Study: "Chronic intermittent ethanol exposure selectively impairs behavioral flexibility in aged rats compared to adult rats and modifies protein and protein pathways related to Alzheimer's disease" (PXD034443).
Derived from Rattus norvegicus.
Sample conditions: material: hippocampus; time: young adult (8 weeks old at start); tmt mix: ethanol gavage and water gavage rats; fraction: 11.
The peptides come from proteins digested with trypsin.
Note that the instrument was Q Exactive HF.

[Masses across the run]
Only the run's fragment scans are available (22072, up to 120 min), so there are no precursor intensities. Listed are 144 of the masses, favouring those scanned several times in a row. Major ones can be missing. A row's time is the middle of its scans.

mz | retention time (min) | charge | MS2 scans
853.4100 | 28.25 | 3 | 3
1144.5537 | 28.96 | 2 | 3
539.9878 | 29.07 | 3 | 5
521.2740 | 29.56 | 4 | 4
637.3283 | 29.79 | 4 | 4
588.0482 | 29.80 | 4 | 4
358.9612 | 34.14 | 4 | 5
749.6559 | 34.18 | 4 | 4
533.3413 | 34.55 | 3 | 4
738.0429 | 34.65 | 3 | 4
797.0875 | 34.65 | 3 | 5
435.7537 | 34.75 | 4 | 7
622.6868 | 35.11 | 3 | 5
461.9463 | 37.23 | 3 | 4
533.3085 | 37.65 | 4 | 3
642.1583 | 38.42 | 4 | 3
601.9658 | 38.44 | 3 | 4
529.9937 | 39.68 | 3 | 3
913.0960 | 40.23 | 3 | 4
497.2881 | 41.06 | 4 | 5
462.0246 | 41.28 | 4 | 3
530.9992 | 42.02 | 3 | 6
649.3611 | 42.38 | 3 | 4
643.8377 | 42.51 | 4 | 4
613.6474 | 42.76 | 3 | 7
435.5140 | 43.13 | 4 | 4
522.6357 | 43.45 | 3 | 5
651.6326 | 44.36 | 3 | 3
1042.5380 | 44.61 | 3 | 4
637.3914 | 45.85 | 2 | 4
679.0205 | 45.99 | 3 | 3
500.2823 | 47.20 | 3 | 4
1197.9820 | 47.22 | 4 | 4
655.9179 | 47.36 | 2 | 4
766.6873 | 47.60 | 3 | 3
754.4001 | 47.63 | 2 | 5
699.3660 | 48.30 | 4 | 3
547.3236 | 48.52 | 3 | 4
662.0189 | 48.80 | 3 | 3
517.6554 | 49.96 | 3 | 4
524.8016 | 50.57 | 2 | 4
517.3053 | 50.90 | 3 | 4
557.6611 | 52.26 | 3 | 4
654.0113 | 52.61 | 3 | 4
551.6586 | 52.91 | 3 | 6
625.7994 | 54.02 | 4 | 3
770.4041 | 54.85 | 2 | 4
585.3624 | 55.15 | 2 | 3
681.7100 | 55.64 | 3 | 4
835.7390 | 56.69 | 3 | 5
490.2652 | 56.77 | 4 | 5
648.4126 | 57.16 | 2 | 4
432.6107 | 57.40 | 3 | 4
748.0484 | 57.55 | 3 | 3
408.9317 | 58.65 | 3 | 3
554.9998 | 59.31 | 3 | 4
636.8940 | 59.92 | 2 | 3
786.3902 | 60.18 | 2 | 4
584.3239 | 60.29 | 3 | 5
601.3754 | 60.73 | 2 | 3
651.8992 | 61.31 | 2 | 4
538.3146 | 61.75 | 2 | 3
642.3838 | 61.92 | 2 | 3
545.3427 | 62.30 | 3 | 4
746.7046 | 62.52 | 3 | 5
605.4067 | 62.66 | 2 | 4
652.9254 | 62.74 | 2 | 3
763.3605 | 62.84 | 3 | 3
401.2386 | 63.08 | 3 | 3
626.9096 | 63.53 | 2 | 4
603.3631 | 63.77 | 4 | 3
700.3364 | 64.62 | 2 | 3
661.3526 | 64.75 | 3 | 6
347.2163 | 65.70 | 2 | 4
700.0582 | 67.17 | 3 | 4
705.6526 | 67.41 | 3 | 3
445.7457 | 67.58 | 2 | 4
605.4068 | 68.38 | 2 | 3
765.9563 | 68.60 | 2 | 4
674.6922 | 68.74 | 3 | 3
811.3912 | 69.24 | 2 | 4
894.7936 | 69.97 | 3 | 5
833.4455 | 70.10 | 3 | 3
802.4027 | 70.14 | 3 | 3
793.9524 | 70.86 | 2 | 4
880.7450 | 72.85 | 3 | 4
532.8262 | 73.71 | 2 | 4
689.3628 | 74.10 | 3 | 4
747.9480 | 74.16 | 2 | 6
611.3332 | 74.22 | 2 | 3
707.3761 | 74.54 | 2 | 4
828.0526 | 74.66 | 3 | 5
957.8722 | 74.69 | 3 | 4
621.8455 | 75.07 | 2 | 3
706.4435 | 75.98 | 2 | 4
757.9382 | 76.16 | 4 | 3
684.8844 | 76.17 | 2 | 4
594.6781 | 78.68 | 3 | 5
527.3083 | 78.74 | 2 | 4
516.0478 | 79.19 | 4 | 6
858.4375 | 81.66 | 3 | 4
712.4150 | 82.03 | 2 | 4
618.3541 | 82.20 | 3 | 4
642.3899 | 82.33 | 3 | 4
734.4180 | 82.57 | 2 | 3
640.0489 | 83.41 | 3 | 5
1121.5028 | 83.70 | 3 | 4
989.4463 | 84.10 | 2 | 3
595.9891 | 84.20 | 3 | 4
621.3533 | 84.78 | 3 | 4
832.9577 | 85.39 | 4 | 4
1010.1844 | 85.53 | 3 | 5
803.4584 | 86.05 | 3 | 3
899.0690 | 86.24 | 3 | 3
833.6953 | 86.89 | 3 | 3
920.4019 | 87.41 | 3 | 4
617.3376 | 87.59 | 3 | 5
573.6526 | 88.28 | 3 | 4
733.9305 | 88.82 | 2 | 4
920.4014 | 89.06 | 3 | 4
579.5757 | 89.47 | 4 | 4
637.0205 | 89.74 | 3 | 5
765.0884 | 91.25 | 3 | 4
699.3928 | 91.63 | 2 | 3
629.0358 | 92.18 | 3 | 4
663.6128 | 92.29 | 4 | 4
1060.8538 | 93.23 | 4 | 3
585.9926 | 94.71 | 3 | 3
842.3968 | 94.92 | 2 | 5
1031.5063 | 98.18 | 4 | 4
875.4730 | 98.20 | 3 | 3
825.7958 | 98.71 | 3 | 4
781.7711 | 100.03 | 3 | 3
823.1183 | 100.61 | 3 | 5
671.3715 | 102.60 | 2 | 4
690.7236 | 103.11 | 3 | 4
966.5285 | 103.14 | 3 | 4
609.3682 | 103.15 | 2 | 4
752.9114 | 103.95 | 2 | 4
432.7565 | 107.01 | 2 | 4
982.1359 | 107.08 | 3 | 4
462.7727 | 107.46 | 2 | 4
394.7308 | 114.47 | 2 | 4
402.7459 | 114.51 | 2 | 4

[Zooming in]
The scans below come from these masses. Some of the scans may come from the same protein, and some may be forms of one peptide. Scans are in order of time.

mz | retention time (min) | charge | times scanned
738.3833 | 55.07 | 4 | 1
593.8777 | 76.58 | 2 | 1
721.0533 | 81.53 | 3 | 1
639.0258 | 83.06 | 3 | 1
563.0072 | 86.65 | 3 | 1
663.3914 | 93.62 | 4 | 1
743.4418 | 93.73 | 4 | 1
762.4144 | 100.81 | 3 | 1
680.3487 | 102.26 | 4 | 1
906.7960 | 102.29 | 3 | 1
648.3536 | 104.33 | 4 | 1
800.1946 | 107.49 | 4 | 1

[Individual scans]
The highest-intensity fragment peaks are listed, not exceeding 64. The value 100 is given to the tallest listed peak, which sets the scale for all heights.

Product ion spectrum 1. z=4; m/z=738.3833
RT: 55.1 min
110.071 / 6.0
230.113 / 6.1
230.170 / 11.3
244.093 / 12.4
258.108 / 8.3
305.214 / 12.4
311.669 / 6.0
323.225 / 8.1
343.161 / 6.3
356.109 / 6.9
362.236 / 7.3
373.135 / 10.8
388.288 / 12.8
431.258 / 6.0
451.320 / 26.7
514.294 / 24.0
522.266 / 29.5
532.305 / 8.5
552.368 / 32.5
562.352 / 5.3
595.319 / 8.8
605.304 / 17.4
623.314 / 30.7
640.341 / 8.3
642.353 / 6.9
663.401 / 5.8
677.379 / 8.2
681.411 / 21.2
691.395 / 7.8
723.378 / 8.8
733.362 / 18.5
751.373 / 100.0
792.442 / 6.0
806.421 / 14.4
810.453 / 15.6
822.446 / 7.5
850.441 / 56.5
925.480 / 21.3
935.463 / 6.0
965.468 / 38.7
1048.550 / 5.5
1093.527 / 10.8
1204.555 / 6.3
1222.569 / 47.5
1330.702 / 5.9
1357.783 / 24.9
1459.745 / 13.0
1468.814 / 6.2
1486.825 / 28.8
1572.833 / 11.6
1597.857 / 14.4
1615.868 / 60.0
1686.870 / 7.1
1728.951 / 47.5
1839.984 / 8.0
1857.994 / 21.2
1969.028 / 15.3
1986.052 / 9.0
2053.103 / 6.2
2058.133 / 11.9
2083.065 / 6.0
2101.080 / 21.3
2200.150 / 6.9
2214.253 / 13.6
Assignment: [+304.2071]-GC[+57.0215]TQVDQEIEEK[+304.2071]DEETK[+304.2071]
How sure: secure
Annotation: 230.113 is int. TQ | 244.093 is int. DQ | 258.108 is int. QE | 305.214 is intact tag | 343.161 is int. QVD | 362.236 is b1 | 373.135 is int. DQE | 451.320 is y1 | 522.266 is b2 | 552.368 is y2 | 562.352 is int. EK[+304.2071] | 595.319 is a3 | 605.304 is b3-H2O | 623.314 is b3 | 663.401 is y3-H2O | 677.379 is int. EK[+304.2071]D | 681.411 is y3 | 691.395 is int. EEK[+304.2071] | 723.378 is a4 | 733.362 is b4-H2O | 751.373 is b4 | 792.442 is y4-H2O | 806.421 is int. EEK[+304.2071]D | 810.453 is y4 | 822.446 is a5 | 850.441 is b5 | 925.480 is y5 | 965.468 is b6 | 1093.527 is b7 | 1204.555 is b8-H2O | 1222.569 is b8 | 1357.783 is y6 | 1468.814 is y7-H2O | 1486.825 is y7 | 1597.857 is y8-H2O | 1615.868 is y8 | 1728.951 is y9 | 1839.984 is y10-H2O | 1857.994 is y10 | 1969.028 is y11-NH3 | 1986.052 is y11 | 2083.065 is y12-H2O | 2101.080 is y12 | 2200.150 is y13

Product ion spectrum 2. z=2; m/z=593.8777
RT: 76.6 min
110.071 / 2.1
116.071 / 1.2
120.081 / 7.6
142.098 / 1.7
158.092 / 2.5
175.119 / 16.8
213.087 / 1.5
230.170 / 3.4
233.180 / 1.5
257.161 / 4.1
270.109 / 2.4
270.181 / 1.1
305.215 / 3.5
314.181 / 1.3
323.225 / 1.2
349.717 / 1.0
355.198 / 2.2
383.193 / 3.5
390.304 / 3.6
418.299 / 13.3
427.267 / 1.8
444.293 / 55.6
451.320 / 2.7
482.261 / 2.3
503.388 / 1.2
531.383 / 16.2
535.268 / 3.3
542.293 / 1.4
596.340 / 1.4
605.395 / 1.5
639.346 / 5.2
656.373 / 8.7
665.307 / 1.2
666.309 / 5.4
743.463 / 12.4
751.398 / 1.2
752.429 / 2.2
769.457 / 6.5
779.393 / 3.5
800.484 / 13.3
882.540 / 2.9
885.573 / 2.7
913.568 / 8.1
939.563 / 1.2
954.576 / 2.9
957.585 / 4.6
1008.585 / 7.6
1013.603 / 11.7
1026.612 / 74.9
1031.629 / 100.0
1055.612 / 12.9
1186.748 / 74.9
Assignment: [+304.2071]-LLPDGLVR
How sure: secure
Annotation: 158.092 is y1-NH3 | 175.119 is y1 | 257.161 is y2-NH3 | 270.109 is int. PDG | 270.181 is int. GLV | 305.215 is intact tag | 383.193 is int. LPDG | 390.304 is a1 | 418.299 is b1 | 427.267 is y4-NH3 | 444.293 is y4 | 482.261 is int. PDGLV | 503.388 is a2 | 531.383 is b2 | 542.293 is y5-NH3 | 639.346 is y6-NH3 | 656.373 is y6 | 743.463 is b4 | 752.429 is y7-NH3 | 769.457 is y7 | 800.484 is b5 | 885.573 is a6 | 913.568 is b6 | 1186.748 is p

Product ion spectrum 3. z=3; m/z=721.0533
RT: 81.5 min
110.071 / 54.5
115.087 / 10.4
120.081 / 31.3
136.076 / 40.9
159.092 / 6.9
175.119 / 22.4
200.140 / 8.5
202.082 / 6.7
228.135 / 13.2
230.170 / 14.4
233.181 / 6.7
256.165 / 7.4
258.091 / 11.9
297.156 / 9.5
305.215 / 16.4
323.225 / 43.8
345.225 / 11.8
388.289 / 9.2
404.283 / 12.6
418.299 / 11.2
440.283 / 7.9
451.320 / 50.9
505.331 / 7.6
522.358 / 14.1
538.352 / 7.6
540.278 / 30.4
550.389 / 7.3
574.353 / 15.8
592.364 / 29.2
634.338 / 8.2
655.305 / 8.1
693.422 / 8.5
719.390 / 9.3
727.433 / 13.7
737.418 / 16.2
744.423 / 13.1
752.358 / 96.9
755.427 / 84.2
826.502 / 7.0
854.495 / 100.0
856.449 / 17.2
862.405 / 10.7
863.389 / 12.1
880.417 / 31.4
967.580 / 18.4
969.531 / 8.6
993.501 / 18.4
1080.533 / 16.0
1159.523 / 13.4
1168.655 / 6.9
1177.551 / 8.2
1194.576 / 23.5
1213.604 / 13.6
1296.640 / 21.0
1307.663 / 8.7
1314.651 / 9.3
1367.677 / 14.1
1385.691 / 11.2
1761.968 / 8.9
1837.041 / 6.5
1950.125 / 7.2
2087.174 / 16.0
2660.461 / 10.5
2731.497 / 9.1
Assignment: [+304.2071]-VTSYVINSLQPDTTYR
How sure: secure
Annotation: 136.076 is imm. Y | 175.119 is y1 | 200.140 is int. IN-CO | 202.082 is int. NS | 228.135 is int. IN | 305.215 is intact tag | 404.283 is b1 | 505.331 is b2 | 540.278 is y4 | 574.353 is b3-H2O | 592.364 is b3 | 655.305 is y5 | 727.433 is a4 | 737.418 is b4-H2O | 752.358 is y6 | 755.427 is b4 | 826.502 is a5 | 854.495 is b5 | 862.405 is y7-H2O | 863.389 is y7-NH3 | 880.417 is y7 | 967.580 is b6 | 993.501 is y8 | 1080.533 is y9 | 1168.655 is b8 | 1177.551 is y10-NH3 | 1194.576 is y10 | 1307.663 is y11

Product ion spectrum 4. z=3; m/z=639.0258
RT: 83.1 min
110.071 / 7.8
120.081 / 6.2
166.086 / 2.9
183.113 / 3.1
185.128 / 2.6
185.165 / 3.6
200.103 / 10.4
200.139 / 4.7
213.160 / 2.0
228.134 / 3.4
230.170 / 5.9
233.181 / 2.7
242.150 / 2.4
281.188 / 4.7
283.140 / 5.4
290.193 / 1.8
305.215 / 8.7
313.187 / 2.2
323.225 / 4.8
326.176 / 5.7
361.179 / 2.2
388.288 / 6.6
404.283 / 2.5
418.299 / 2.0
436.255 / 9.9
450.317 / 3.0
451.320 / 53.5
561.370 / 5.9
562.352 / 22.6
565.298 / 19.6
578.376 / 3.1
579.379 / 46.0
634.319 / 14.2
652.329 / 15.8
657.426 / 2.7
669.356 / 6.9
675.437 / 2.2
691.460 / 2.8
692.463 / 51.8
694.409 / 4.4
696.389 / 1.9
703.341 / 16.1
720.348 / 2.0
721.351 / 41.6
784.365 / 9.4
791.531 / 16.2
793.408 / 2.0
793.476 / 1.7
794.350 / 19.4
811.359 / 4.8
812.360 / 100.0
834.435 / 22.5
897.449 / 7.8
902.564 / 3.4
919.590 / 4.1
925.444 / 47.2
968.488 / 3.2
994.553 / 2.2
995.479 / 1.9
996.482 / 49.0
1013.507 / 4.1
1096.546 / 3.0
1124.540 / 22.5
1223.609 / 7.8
Assignment: [+304.2071]-MESC[+57.0215]LAQVLQK[+304.2071]
How sure: secure
Annotation: 185.128 is int. LA | 185.165 is int. VL-CO | 200.103 is int. AQ | 200.139 is int. QV-CO | 213.160 is int. VL | 228.134 is int. QV | 242.150 is int. LQ | 290.193 is y2²⁺ | 305.215 is intact tag | 313.187 is int. LAQ | 436.255 is b1 | 451.320 is y1 | 561.370 is y2-H2O | 562.352 is y2-NH3 | 565.298 is b2 | 579.379 is y2 | 634.319 is b3-H2O | 652.329 is b3 | 675.437 is y3-NH3 | 692.463 is y3 | 784.365 is a4 | 791.531 is y4 | 794.350 is b4-H2O | 812.360 is b4 | 897.449 is a5 | 902.564 is y5-NH3 | 919.590 is y5 | 925.444 is b5 | 968.488 is a6 | 996.482 is b6 | 1096.546 is a7 | 1124.540 is b7 | 1223.609 is b8

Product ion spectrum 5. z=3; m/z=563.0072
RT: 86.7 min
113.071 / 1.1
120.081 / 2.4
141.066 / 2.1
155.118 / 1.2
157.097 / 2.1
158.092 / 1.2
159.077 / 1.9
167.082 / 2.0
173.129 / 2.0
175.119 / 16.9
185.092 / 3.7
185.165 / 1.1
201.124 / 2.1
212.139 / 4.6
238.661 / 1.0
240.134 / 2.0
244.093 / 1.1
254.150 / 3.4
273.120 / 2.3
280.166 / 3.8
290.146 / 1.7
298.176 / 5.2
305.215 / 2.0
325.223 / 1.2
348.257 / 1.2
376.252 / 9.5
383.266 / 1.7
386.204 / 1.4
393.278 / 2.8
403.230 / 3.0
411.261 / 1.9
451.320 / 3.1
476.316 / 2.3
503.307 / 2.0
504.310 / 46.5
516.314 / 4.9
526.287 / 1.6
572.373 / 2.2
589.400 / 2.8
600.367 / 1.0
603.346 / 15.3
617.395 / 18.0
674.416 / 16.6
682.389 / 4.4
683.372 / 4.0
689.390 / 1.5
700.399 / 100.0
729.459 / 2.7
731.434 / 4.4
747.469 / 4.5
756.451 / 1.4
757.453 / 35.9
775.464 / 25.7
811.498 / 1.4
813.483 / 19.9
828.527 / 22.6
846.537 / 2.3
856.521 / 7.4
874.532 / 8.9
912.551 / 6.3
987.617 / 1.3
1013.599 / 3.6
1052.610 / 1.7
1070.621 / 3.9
Assignment: [+304.2071]-AQIGTVLPSLIDR
How sure: secure
Annotation: 141.066 is int. GT-H2O | 157.097 is int. PS-CO | 158.092 is y1-NH3 | 159.077 is int. GT | 167.082 is int. PS-H2O | 173.129 is int. TV-CO | 175.119 is y1 | 185.092 is int. PS | 201.124 is int. TV | 273.120 is y2-NH3 | 280.166 is int. LPS-H2O | 290.146 is y2 | 298.176 is int. LPS | 305.215 is intact tag | 348.257 is a1 | 376.252 is b1 | 386.204 is y3-NH3 | 403.230 is y3 | 411.261 is int. TVLP | 476.316 is a2 | 504.310 is b2 | 516.314 is y4 | 526.287 is int. PSLID | 589.400 is a3 | 600.367 is b3-NH3 | 603.346 is y5 | 617.395 is b3 | 674.416 is b4 | 682.389 is y6-H2O | 683.372 is y6-NH3 | 700.399 is y6 | 747.469 is a5 | 757.453 is b5-H2O | 775.464 is b5 | 813.483 is y7 | 846.537 is a6 | 856.521 is b6-H2O | 874.532 is b6 | 912.551 is y8 | 987.617 is b7 | 1013.599 is y9 | 1052.610 is y10-H2O | 1070.621 is y10

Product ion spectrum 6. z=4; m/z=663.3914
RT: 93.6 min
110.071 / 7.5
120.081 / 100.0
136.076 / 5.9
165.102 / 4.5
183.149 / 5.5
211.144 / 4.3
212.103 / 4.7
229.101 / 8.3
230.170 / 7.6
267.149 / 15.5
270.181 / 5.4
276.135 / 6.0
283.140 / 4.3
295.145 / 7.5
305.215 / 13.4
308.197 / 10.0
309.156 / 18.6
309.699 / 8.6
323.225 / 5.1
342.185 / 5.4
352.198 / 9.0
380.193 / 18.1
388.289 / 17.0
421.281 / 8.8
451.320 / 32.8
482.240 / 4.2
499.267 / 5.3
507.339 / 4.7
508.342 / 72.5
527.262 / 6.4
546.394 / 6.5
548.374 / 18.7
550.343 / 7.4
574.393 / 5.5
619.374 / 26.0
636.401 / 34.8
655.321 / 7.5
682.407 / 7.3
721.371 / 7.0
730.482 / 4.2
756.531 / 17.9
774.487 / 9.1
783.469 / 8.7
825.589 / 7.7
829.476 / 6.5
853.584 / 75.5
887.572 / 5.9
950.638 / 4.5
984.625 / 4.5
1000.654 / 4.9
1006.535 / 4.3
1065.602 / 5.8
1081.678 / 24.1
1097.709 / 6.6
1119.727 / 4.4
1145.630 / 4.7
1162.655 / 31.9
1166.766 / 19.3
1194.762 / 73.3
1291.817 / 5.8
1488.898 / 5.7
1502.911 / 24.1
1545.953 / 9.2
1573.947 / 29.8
Assignment: FFPPILK[+304.2071]PMLPPNAFQGK[+304.2071]
How sure: probable
Annotation: 120.081 is imm. F | 267.149 is a2 | 283.140 is int. PNA | 295.145 is b2 | 305.215 is intact tag | 308.197 is int. PPI | 309.156 is int. PPN | 342.185 is int. PML | 380.193 is int. PPNA | 421.281 is int. PPIL | 451.320 is y1 | 508.342 is y2 | 527.262 is int. PPNAF | 619.374 is y3-NH3 | 636.401 is y3 | 655.321 is int. PPNAFQ | 756.531 is int. PILK[+304.2071] | 774.487 is int. LK[+304.2071]PM | 783.469 is y4 | 853.584 is int. PPILK[+304.2071] | 950.638 is int. PPILK[+304.2071]P | 984.625 is int. PILK[+304.2071]PM | 1065.602 is y7 | 1145.630 is y8-NH3 | 1162.655 is y8 | 1488.898 is b10

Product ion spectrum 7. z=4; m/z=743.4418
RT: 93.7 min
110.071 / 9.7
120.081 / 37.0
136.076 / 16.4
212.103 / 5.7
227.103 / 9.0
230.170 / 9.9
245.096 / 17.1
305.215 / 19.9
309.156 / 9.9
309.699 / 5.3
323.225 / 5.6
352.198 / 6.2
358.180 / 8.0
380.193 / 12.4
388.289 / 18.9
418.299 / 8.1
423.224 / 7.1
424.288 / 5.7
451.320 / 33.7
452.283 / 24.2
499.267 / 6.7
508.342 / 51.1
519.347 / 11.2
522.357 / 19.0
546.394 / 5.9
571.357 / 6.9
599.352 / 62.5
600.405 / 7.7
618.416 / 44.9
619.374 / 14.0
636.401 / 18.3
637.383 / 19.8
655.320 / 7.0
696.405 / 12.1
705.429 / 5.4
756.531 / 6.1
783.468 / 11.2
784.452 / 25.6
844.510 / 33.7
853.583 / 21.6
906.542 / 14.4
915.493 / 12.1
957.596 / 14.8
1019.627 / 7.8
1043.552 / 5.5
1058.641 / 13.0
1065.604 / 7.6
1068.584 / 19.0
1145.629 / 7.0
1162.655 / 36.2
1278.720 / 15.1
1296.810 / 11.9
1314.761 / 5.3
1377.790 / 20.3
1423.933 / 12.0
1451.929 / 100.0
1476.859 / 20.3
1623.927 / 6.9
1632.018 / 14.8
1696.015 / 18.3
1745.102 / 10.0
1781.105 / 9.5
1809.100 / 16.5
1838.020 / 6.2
Against scan 6, the neutral mass is about 320.20 Da heavier. The peaks in common include that scan's y1, y2, y3, y4, y7 and y8. Shifted by that mass: scan 6's b10 to 1809.100.
Assignment: [+304.2071]-FFPPILK[+304.2071]PM[+15.9949]LPPNAFQGK[+304.2071]
How sure: secure
Annotation: 120.081 is imm. F | 212.103 is int. PN | 245.096 is int. PM[+15.9949] | 305.215 is intact tag | 309.156 is int. PPN | 358.180 is int. PM[+15.9949]L | 380.193 is int. PPNA | 424.288 is a1 | 451.320 is y1 | 452.283 is b1 | 508.342 is y2 | 546.394 is int. LK[+304.2071] | 571.357 is a2 | 599.352 is b2 | 619.374 is y3-NH3 | 636.401 is y3 | 655.320 is int. PPNAFQ | 696.405 is b3 | 756.531 is int. PILK[+304.2071] | 783.468 is y4 | 853.583 is int. PPILK[+304.2071] | 906.542 is b5 | 1019.627 is b6 | 1065.604 is y7 | 1145.629 is y8-NH3 | 1162.655 is y8 | 1423.933 is a7 | 1451.929 is b7 | 1632.018 is b9-CH4SO | 1696.015 is b9 | 1745.102 is b10-CH4SO | 1781.105 is a10 | 1809.100 is b10

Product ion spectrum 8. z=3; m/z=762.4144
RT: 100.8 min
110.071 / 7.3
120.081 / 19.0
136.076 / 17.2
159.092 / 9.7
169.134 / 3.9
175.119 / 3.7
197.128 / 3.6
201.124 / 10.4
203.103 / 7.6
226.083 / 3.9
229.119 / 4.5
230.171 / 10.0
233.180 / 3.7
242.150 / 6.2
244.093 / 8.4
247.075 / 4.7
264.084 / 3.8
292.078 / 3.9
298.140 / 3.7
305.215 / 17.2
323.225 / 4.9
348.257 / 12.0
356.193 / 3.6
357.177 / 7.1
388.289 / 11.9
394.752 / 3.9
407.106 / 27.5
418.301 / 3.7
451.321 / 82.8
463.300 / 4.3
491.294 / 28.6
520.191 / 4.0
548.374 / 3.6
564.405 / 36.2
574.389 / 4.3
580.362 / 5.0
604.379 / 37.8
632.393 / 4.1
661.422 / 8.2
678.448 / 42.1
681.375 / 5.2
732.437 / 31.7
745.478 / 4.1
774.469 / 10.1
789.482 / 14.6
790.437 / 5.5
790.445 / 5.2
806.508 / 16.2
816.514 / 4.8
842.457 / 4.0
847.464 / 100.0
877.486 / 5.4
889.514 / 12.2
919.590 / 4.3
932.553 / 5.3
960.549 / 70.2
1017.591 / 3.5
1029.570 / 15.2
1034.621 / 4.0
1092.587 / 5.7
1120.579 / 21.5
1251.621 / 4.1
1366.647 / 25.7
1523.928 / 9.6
Assignment: [+304.2071]-WIQDLC[+57.0215]MDLQNLK[+304.2071]
How sure: secure
Annotation: 159.092 is imm. W | 201.124 is int. DL-CO | 229.119 is int. DL | 242.150 is int. IQ | 244.093 is int. QD | 247.075 is int. MD | 264.084 is int. C[+57.0215]M-CO | 292.078 is int. C[+57.0215]M | 305.215 is intact tag | 356.193 is int. LQN | 357.177 is int. IQD | 407.106 is int. C[+57.0215]MD | 451.321 is y1 | 463.300 is a1 | 491.294 is b1 | 520.191 is int. DLC[+57.0215]M | 564.405 is y2 | 604.379 is b2 | 661.422 is y3-NH3 | 678.448 is y3 | 732.437 is b3 | 789.482 is y4-NH3 | 806.508 is y4 | 847.464 is b4 | 919.590 is y5 | 932.553 is a5 | 960.549 is b5 | 1017.591 is y6-NH3 | 1034.621 is y6 | 1092.587 is a6 | 1120.579 is b6 | 1251.621 is b7 | 1366.647 is b8

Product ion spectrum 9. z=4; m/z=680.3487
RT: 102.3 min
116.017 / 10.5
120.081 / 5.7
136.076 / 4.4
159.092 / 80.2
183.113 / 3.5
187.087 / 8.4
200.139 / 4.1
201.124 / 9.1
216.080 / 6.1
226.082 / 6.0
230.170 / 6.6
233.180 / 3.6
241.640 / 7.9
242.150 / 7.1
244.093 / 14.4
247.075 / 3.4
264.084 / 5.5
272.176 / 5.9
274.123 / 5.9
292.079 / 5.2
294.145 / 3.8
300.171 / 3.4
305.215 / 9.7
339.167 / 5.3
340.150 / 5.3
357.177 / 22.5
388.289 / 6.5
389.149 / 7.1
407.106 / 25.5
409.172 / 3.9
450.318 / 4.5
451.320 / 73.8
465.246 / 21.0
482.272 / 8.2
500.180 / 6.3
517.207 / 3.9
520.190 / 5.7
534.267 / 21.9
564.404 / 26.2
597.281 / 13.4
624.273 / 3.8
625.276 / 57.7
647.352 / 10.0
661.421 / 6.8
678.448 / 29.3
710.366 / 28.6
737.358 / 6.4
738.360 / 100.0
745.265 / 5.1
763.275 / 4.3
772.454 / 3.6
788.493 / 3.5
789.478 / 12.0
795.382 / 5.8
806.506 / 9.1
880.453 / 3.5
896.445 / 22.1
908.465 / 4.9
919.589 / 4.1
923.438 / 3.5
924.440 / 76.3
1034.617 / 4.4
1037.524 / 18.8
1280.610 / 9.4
Compared with scan 8, this peptide measures about 433.14 Da heavier. The peaks in common include scan 8's y1, y2, y3, y4, y5 and y6. Moved by the same mass: that scan's b1 to 924.440 (b4 here), b2 to 1037.524 (b5 here), b4 to 1280.610 (b7 here).
Assignment: [+304.2071]-C[+57.0215]C[+57.0215]LWIQDLC[+57.0215]MDLQNLK[+304.2071]
How sure: secure
Annotation: 159.092 is imm. W | 242.150 is int. IQ | 244.093 is int. QD | 247.075 is int. MD | 264.084 is int. C[+57.0215]M-CO | 272.176 is int. LW-CO | 274.123 is int. C[+57.0215]L | 292.079 is int. C[+57.0215]M | 300.171 is int. LW | 305.215 is intact tag | 357.177 is int. IQD | 389.149 is int. DLC[+57.0215] | 407.106 is int. C[+57.0215]MD | 451.320 is y1 | 465.246 is b1 | 517.207 is int. QDLC[+57.0215] | 520.190 is int. DLC[+57.0215]M | 564.404 is y2 | 597.281 is a2 | 625.276 is b2 | 661.421 is y3-NH3 | 678.448 is y3 | 710.366 is a3 | 738.360 is b3 | 788.493 is y4-H2O | 789.478 is y4-NH3 | 806.506 is y4 | 896.445 is a4 | 919.589 is y5 | 924.440 is b4 | 1034.617 is y6 | 1037.524 is b5 | 1280.610 is b7

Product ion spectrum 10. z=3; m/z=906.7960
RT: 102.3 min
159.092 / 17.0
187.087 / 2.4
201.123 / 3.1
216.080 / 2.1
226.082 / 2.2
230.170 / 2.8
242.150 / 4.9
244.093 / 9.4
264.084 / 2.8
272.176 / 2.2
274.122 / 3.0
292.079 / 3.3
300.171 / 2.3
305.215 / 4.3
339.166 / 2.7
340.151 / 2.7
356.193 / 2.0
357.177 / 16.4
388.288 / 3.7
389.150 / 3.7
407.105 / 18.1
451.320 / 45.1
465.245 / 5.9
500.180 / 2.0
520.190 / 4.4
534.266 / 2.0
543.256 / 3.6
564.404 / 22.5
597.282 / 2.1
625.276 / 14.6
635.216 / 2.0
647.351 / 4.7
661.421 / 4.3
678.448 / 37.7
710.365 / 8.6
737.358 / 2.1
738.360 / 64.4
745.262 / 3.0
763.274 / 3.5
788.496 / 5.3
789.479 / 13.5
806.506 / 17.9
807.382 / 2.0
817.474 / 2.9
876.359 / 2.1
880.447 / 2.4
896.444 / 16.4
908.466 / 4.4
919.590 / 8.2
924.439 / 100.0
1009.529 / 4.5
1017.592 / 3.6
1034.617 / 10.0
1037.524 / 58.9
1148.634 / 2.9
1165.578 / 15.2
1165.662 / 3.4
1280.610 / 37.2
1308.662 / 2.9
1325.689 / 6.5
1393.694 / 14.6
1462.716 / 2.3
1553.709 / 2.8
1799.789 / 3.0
The same neutral mass as scan 9, at another charge and at about the same time. The peaks in common include scan 9's b5, b7, y1, y2, y3, y4, y5 and y6.
Assignment: [+304.2071]-C[+57.0215]C[+57.0215]LWIQDLC[+57.0215]MDLQNLK[+304.2071]
How sure: secure
Annotation: 159.092 is imm. W | 242.150 is int. IQ | 244.093 is int. QD | 264.084 is int. C[+57.0215]M-CO | 272.176 is int. LW-CO | 274.122 is int. C[+57.0215]L | 292.079 is int. C[+57.0215]M | 300.171 is int. LW | 305.215 is intact tag | 356.193 is int. LQN | 357.177 is int. IQD | 389.150 is int. DLC[+57.0215] | 407.105 is int. C[+57.0215]MD | 451.320 is y1 | 465.245 is b1 | 520.190 is int. DLC[+57.0215]M | 543.256 is int. WIQD | 564.404 is y2 | 597.282 is a2 | 625.276 is b2 | 661.421 is y3-NH3 | 678.448 is y3 | 710.365 is a3 | 738.360 is b3 | 788.496 is y4-H2O | 789.479 is y4-NH3 | 806.506 is y4 | 896.444 is a4 | 919.590 is y5 | 924.439 is b4 | 1009.529 is a5 | 1017.592 is y6-NH3 | 1034.617 is y6 | 1037.524 is b5 | 1148.634 is y7-NH3 | 1165.578 is b6 | 1165.662 is y7 | 1280.610 is b7 | 1308.662 is y8-NH3 | 1325.689 is y8 | 1393.694 is b8 | 1799.789 is b11

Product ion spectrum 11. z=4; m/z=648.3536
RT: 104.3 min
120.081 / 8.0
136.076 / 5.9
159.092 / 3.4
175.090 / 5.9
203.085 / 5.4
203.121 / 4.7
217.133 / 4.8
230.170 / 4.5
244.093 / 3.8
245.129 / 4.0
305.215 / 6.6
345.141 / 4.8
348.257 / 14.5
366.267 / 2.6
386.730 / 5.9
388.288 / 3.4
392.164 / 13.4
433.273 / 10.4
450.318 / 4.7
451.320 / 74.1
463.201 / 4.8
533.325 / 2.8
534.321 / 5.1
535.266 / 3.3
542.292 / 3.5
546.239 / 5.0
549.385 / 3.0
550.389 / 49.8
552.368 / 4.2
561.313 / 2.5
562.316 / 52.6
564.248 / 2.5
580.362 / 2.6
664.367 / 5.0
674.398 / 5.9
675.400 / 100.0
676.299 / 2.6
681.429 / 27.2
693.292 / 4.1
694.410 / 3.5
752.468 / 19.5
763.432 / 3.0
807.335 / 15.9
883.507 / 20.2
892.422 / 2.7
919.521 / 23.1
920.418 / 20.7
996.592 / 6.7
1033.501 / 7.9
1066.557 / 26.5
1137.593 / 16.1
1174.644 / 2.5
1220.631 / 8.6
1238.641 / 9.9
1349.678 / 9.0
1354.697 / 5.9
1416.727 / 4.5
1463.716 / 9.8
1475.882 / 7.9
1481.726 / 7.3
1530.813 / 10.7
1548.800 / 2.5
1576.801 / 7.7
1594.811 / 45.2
Assignment: [+304.2071]-QELPFM[+15.9949]ATENIIMAMVK[+304.2071]
How sure: secure
Annotation: 120.081 is imm. F | 175.090 is int. MA-CO | 203.085 is int. MA | 217.133 is int. PF-CO | 244.093 is int. EN | 245.129 is int. PF | 305.215 is intact tag | 345.141 is int. TEN | 392.164 is int. PFM[+15.9949] | 433.273 is b1 | 451.320 is y1 | 463.201 is int. PFM[+15.9949]A | 534.321 is a2 | 550.389 is y2 | 562.316 is b2 | 564.248 is int. PFM[+15.9949]AT | 675.400 is b3 | 681.429 is y3 | 693.292 is int. PFM[+15.9949]ATE | 752.468 is y4 | 883.507 is y5 | 919.521 is b5 | 996.592 is y6 | 1066.557 is b6 | 1137.593 is b7 | 1174.644 is b8-CH4SO | 1220.631 is b8-H2O | 1238.641 is b8 | 1349.678 is b9-H2O | 1463.716 is b10-H2O | 1481.726 is b10 | 1530.813 is b11-CH4SO | 1576.801 is b11-H2O | 1594.811 is b11

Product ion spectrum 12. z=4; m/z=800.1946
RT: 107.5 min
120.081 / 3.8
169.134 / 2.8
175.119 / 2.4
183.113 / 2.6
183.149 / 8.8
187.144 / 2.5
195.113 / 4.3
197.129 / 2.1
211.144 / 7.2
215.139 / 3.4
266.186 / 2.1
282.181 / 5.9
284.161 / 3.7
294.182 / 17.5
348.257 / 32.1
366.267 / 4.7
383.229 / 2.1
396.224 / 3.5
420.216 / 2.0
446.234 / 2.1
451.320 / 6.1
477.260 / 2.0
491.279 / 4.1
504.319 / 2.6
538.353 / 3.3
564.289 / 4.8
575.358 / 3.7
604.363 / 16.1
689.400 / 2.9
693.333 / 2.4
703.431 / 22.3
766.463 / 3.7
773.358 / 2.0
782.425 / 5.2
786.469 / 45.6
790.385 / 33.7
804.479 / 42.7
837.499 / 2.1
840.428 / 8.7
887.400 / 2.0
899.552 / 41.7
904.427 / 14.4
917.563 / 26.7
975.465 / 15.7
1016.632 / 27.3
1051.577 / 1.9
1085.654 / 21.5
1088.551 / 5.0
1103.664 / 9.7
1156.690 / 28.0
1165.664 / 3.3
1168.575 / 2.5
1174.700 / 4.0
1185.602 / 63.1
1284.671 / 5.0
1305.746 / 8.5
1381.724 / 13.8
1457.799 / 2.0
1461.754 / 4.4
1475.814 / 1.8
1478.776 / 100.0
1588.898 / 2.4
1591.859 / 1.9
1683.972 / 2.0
Assignment: [+304.2071]-DAIVTIVSAMSTIIPPVPLANPENQFR
How sure: secure
Annotation: 120.081 is imm. F | 169.134 is int. PV-CO | 175.119 is y1 | 183.149 is int. IP-CO | 187.144 is int. TI-CO | 195.113 is int. PP | 197.129 is int. PV | 211.144 is int. IP | 215.139 is int. TI | 282.181 is int. PLA | 294.182 is int. PPV | 396.224 is int. PLAN | 491.279 is b2 | 504.319 is int. PPVPL | 564.289 is y4 | 575.358 is int. PPVPLA | 604.363 is b3 | 693.333 is y5 | 703.431 is b4 | 773.358 is y6-NH3 | 786.469 is b5-H2O | 790.385 is y6 | 804.479 is b5 | 887.400 is y7-NH3 | 899.552 is b6-H2O | 904.427 is y7 | 917.563 is b6 | 975.465 is y8 | 1016.632 is b7 | 1085.654 is b8-H2O | 1088.551 is y9 | 1103.664 is b8 | 1156.690 is b9-H2O | 1168.575 is y10-NH3 | 1174.700 is b9 | 1185.602 is y10 | 1284.671 is y11 | 1305.746 is b10 | 1381.724 is y12 | 1461.754 is y13-NH3 | 1475.814 is b12-H2O | 1478.776 is y13 | 1588.898 is b13-H2O | 1591.859 is y14

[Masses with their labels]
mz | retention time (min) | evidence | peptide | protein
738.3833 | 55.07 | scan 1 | [+304.2071]-GC[+57.0215]TQVDQEIEEK[+304.2071]DEETK[+304.2071] | Fndc3a
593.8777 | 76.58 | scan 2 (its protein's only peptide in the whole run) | [+304.2071]-LLPDGLVR | Nbas (rests on one peptide)
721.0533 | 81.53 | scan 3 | [+304.2071]-VTSYVINSLQPDTTYR | Fndc3a
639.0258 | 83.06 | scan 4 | [+304.2071]-MESC[+57.0215]LAQVLQK[+304.2071] | Clasp1
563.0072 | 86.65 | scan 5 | [+304.2071]-AQIGTVLPSLIDR | Clasp1
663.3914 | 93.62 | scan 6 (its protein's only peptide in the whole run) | FFPPILK[+304.2071]PMLPPNAFQGK[+304.2071] | Decr1 (rests on one peptide)
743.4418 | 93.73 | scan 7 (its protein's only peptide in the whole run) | [+304.2071]-FFPPILK[+304.2071]PM[+15.9949]LPPNAFQGK[+304.2071] | Decr1 (rests on one peptide)
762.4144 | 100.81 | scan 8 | [+304.2071]-WIQDLC[+57.0215]MDLQNLK[+304.2071] | Adsl
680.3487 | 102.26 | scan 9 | [+304.2071]-C[+57.0215]C[+57.0215]LWIQDLC[+57.0215]MDLQNLK[+304.2071] | Adsl
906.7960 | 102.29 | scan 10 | [+304.2071]-C[+57.0215]C[+57.0215]LWIQDLC[+57.0215]MDLQNLK[+304.2071] | Adsl
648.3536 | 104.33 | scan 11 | [+304.2071]-QELPFM[+15.9949]ATENIIMAMVK[+304.2071] | Adsl
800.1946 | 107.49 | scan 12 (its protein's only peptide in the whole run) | [+304.2071]-DAIVTIVSAMSTIIPPVPLANPENQFR | Gnal (rests on one peptide)

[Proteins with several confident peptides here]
- Scans 1 and 3: 2 peptides of Fibronectin type III domain containing 3a (Fndc3a, A0A8I6AXU9). These scans cover residues 264-280 and 930-945 of its 1218 residues.
- Scans 4 and 5: 2 peptides of Cytoplasmic linker associated protein 1 (Clasp1, F1LNQ9). These scans cover residues 5-15 and 87-99 of its 1578 residues.
- Scans 8, 9, 10 and 11: 3 peptides of Adenylosuccinate lyase (Adsl, A6HSY1). These scans cover residues 172-187 and 375-391 of its 484 residues.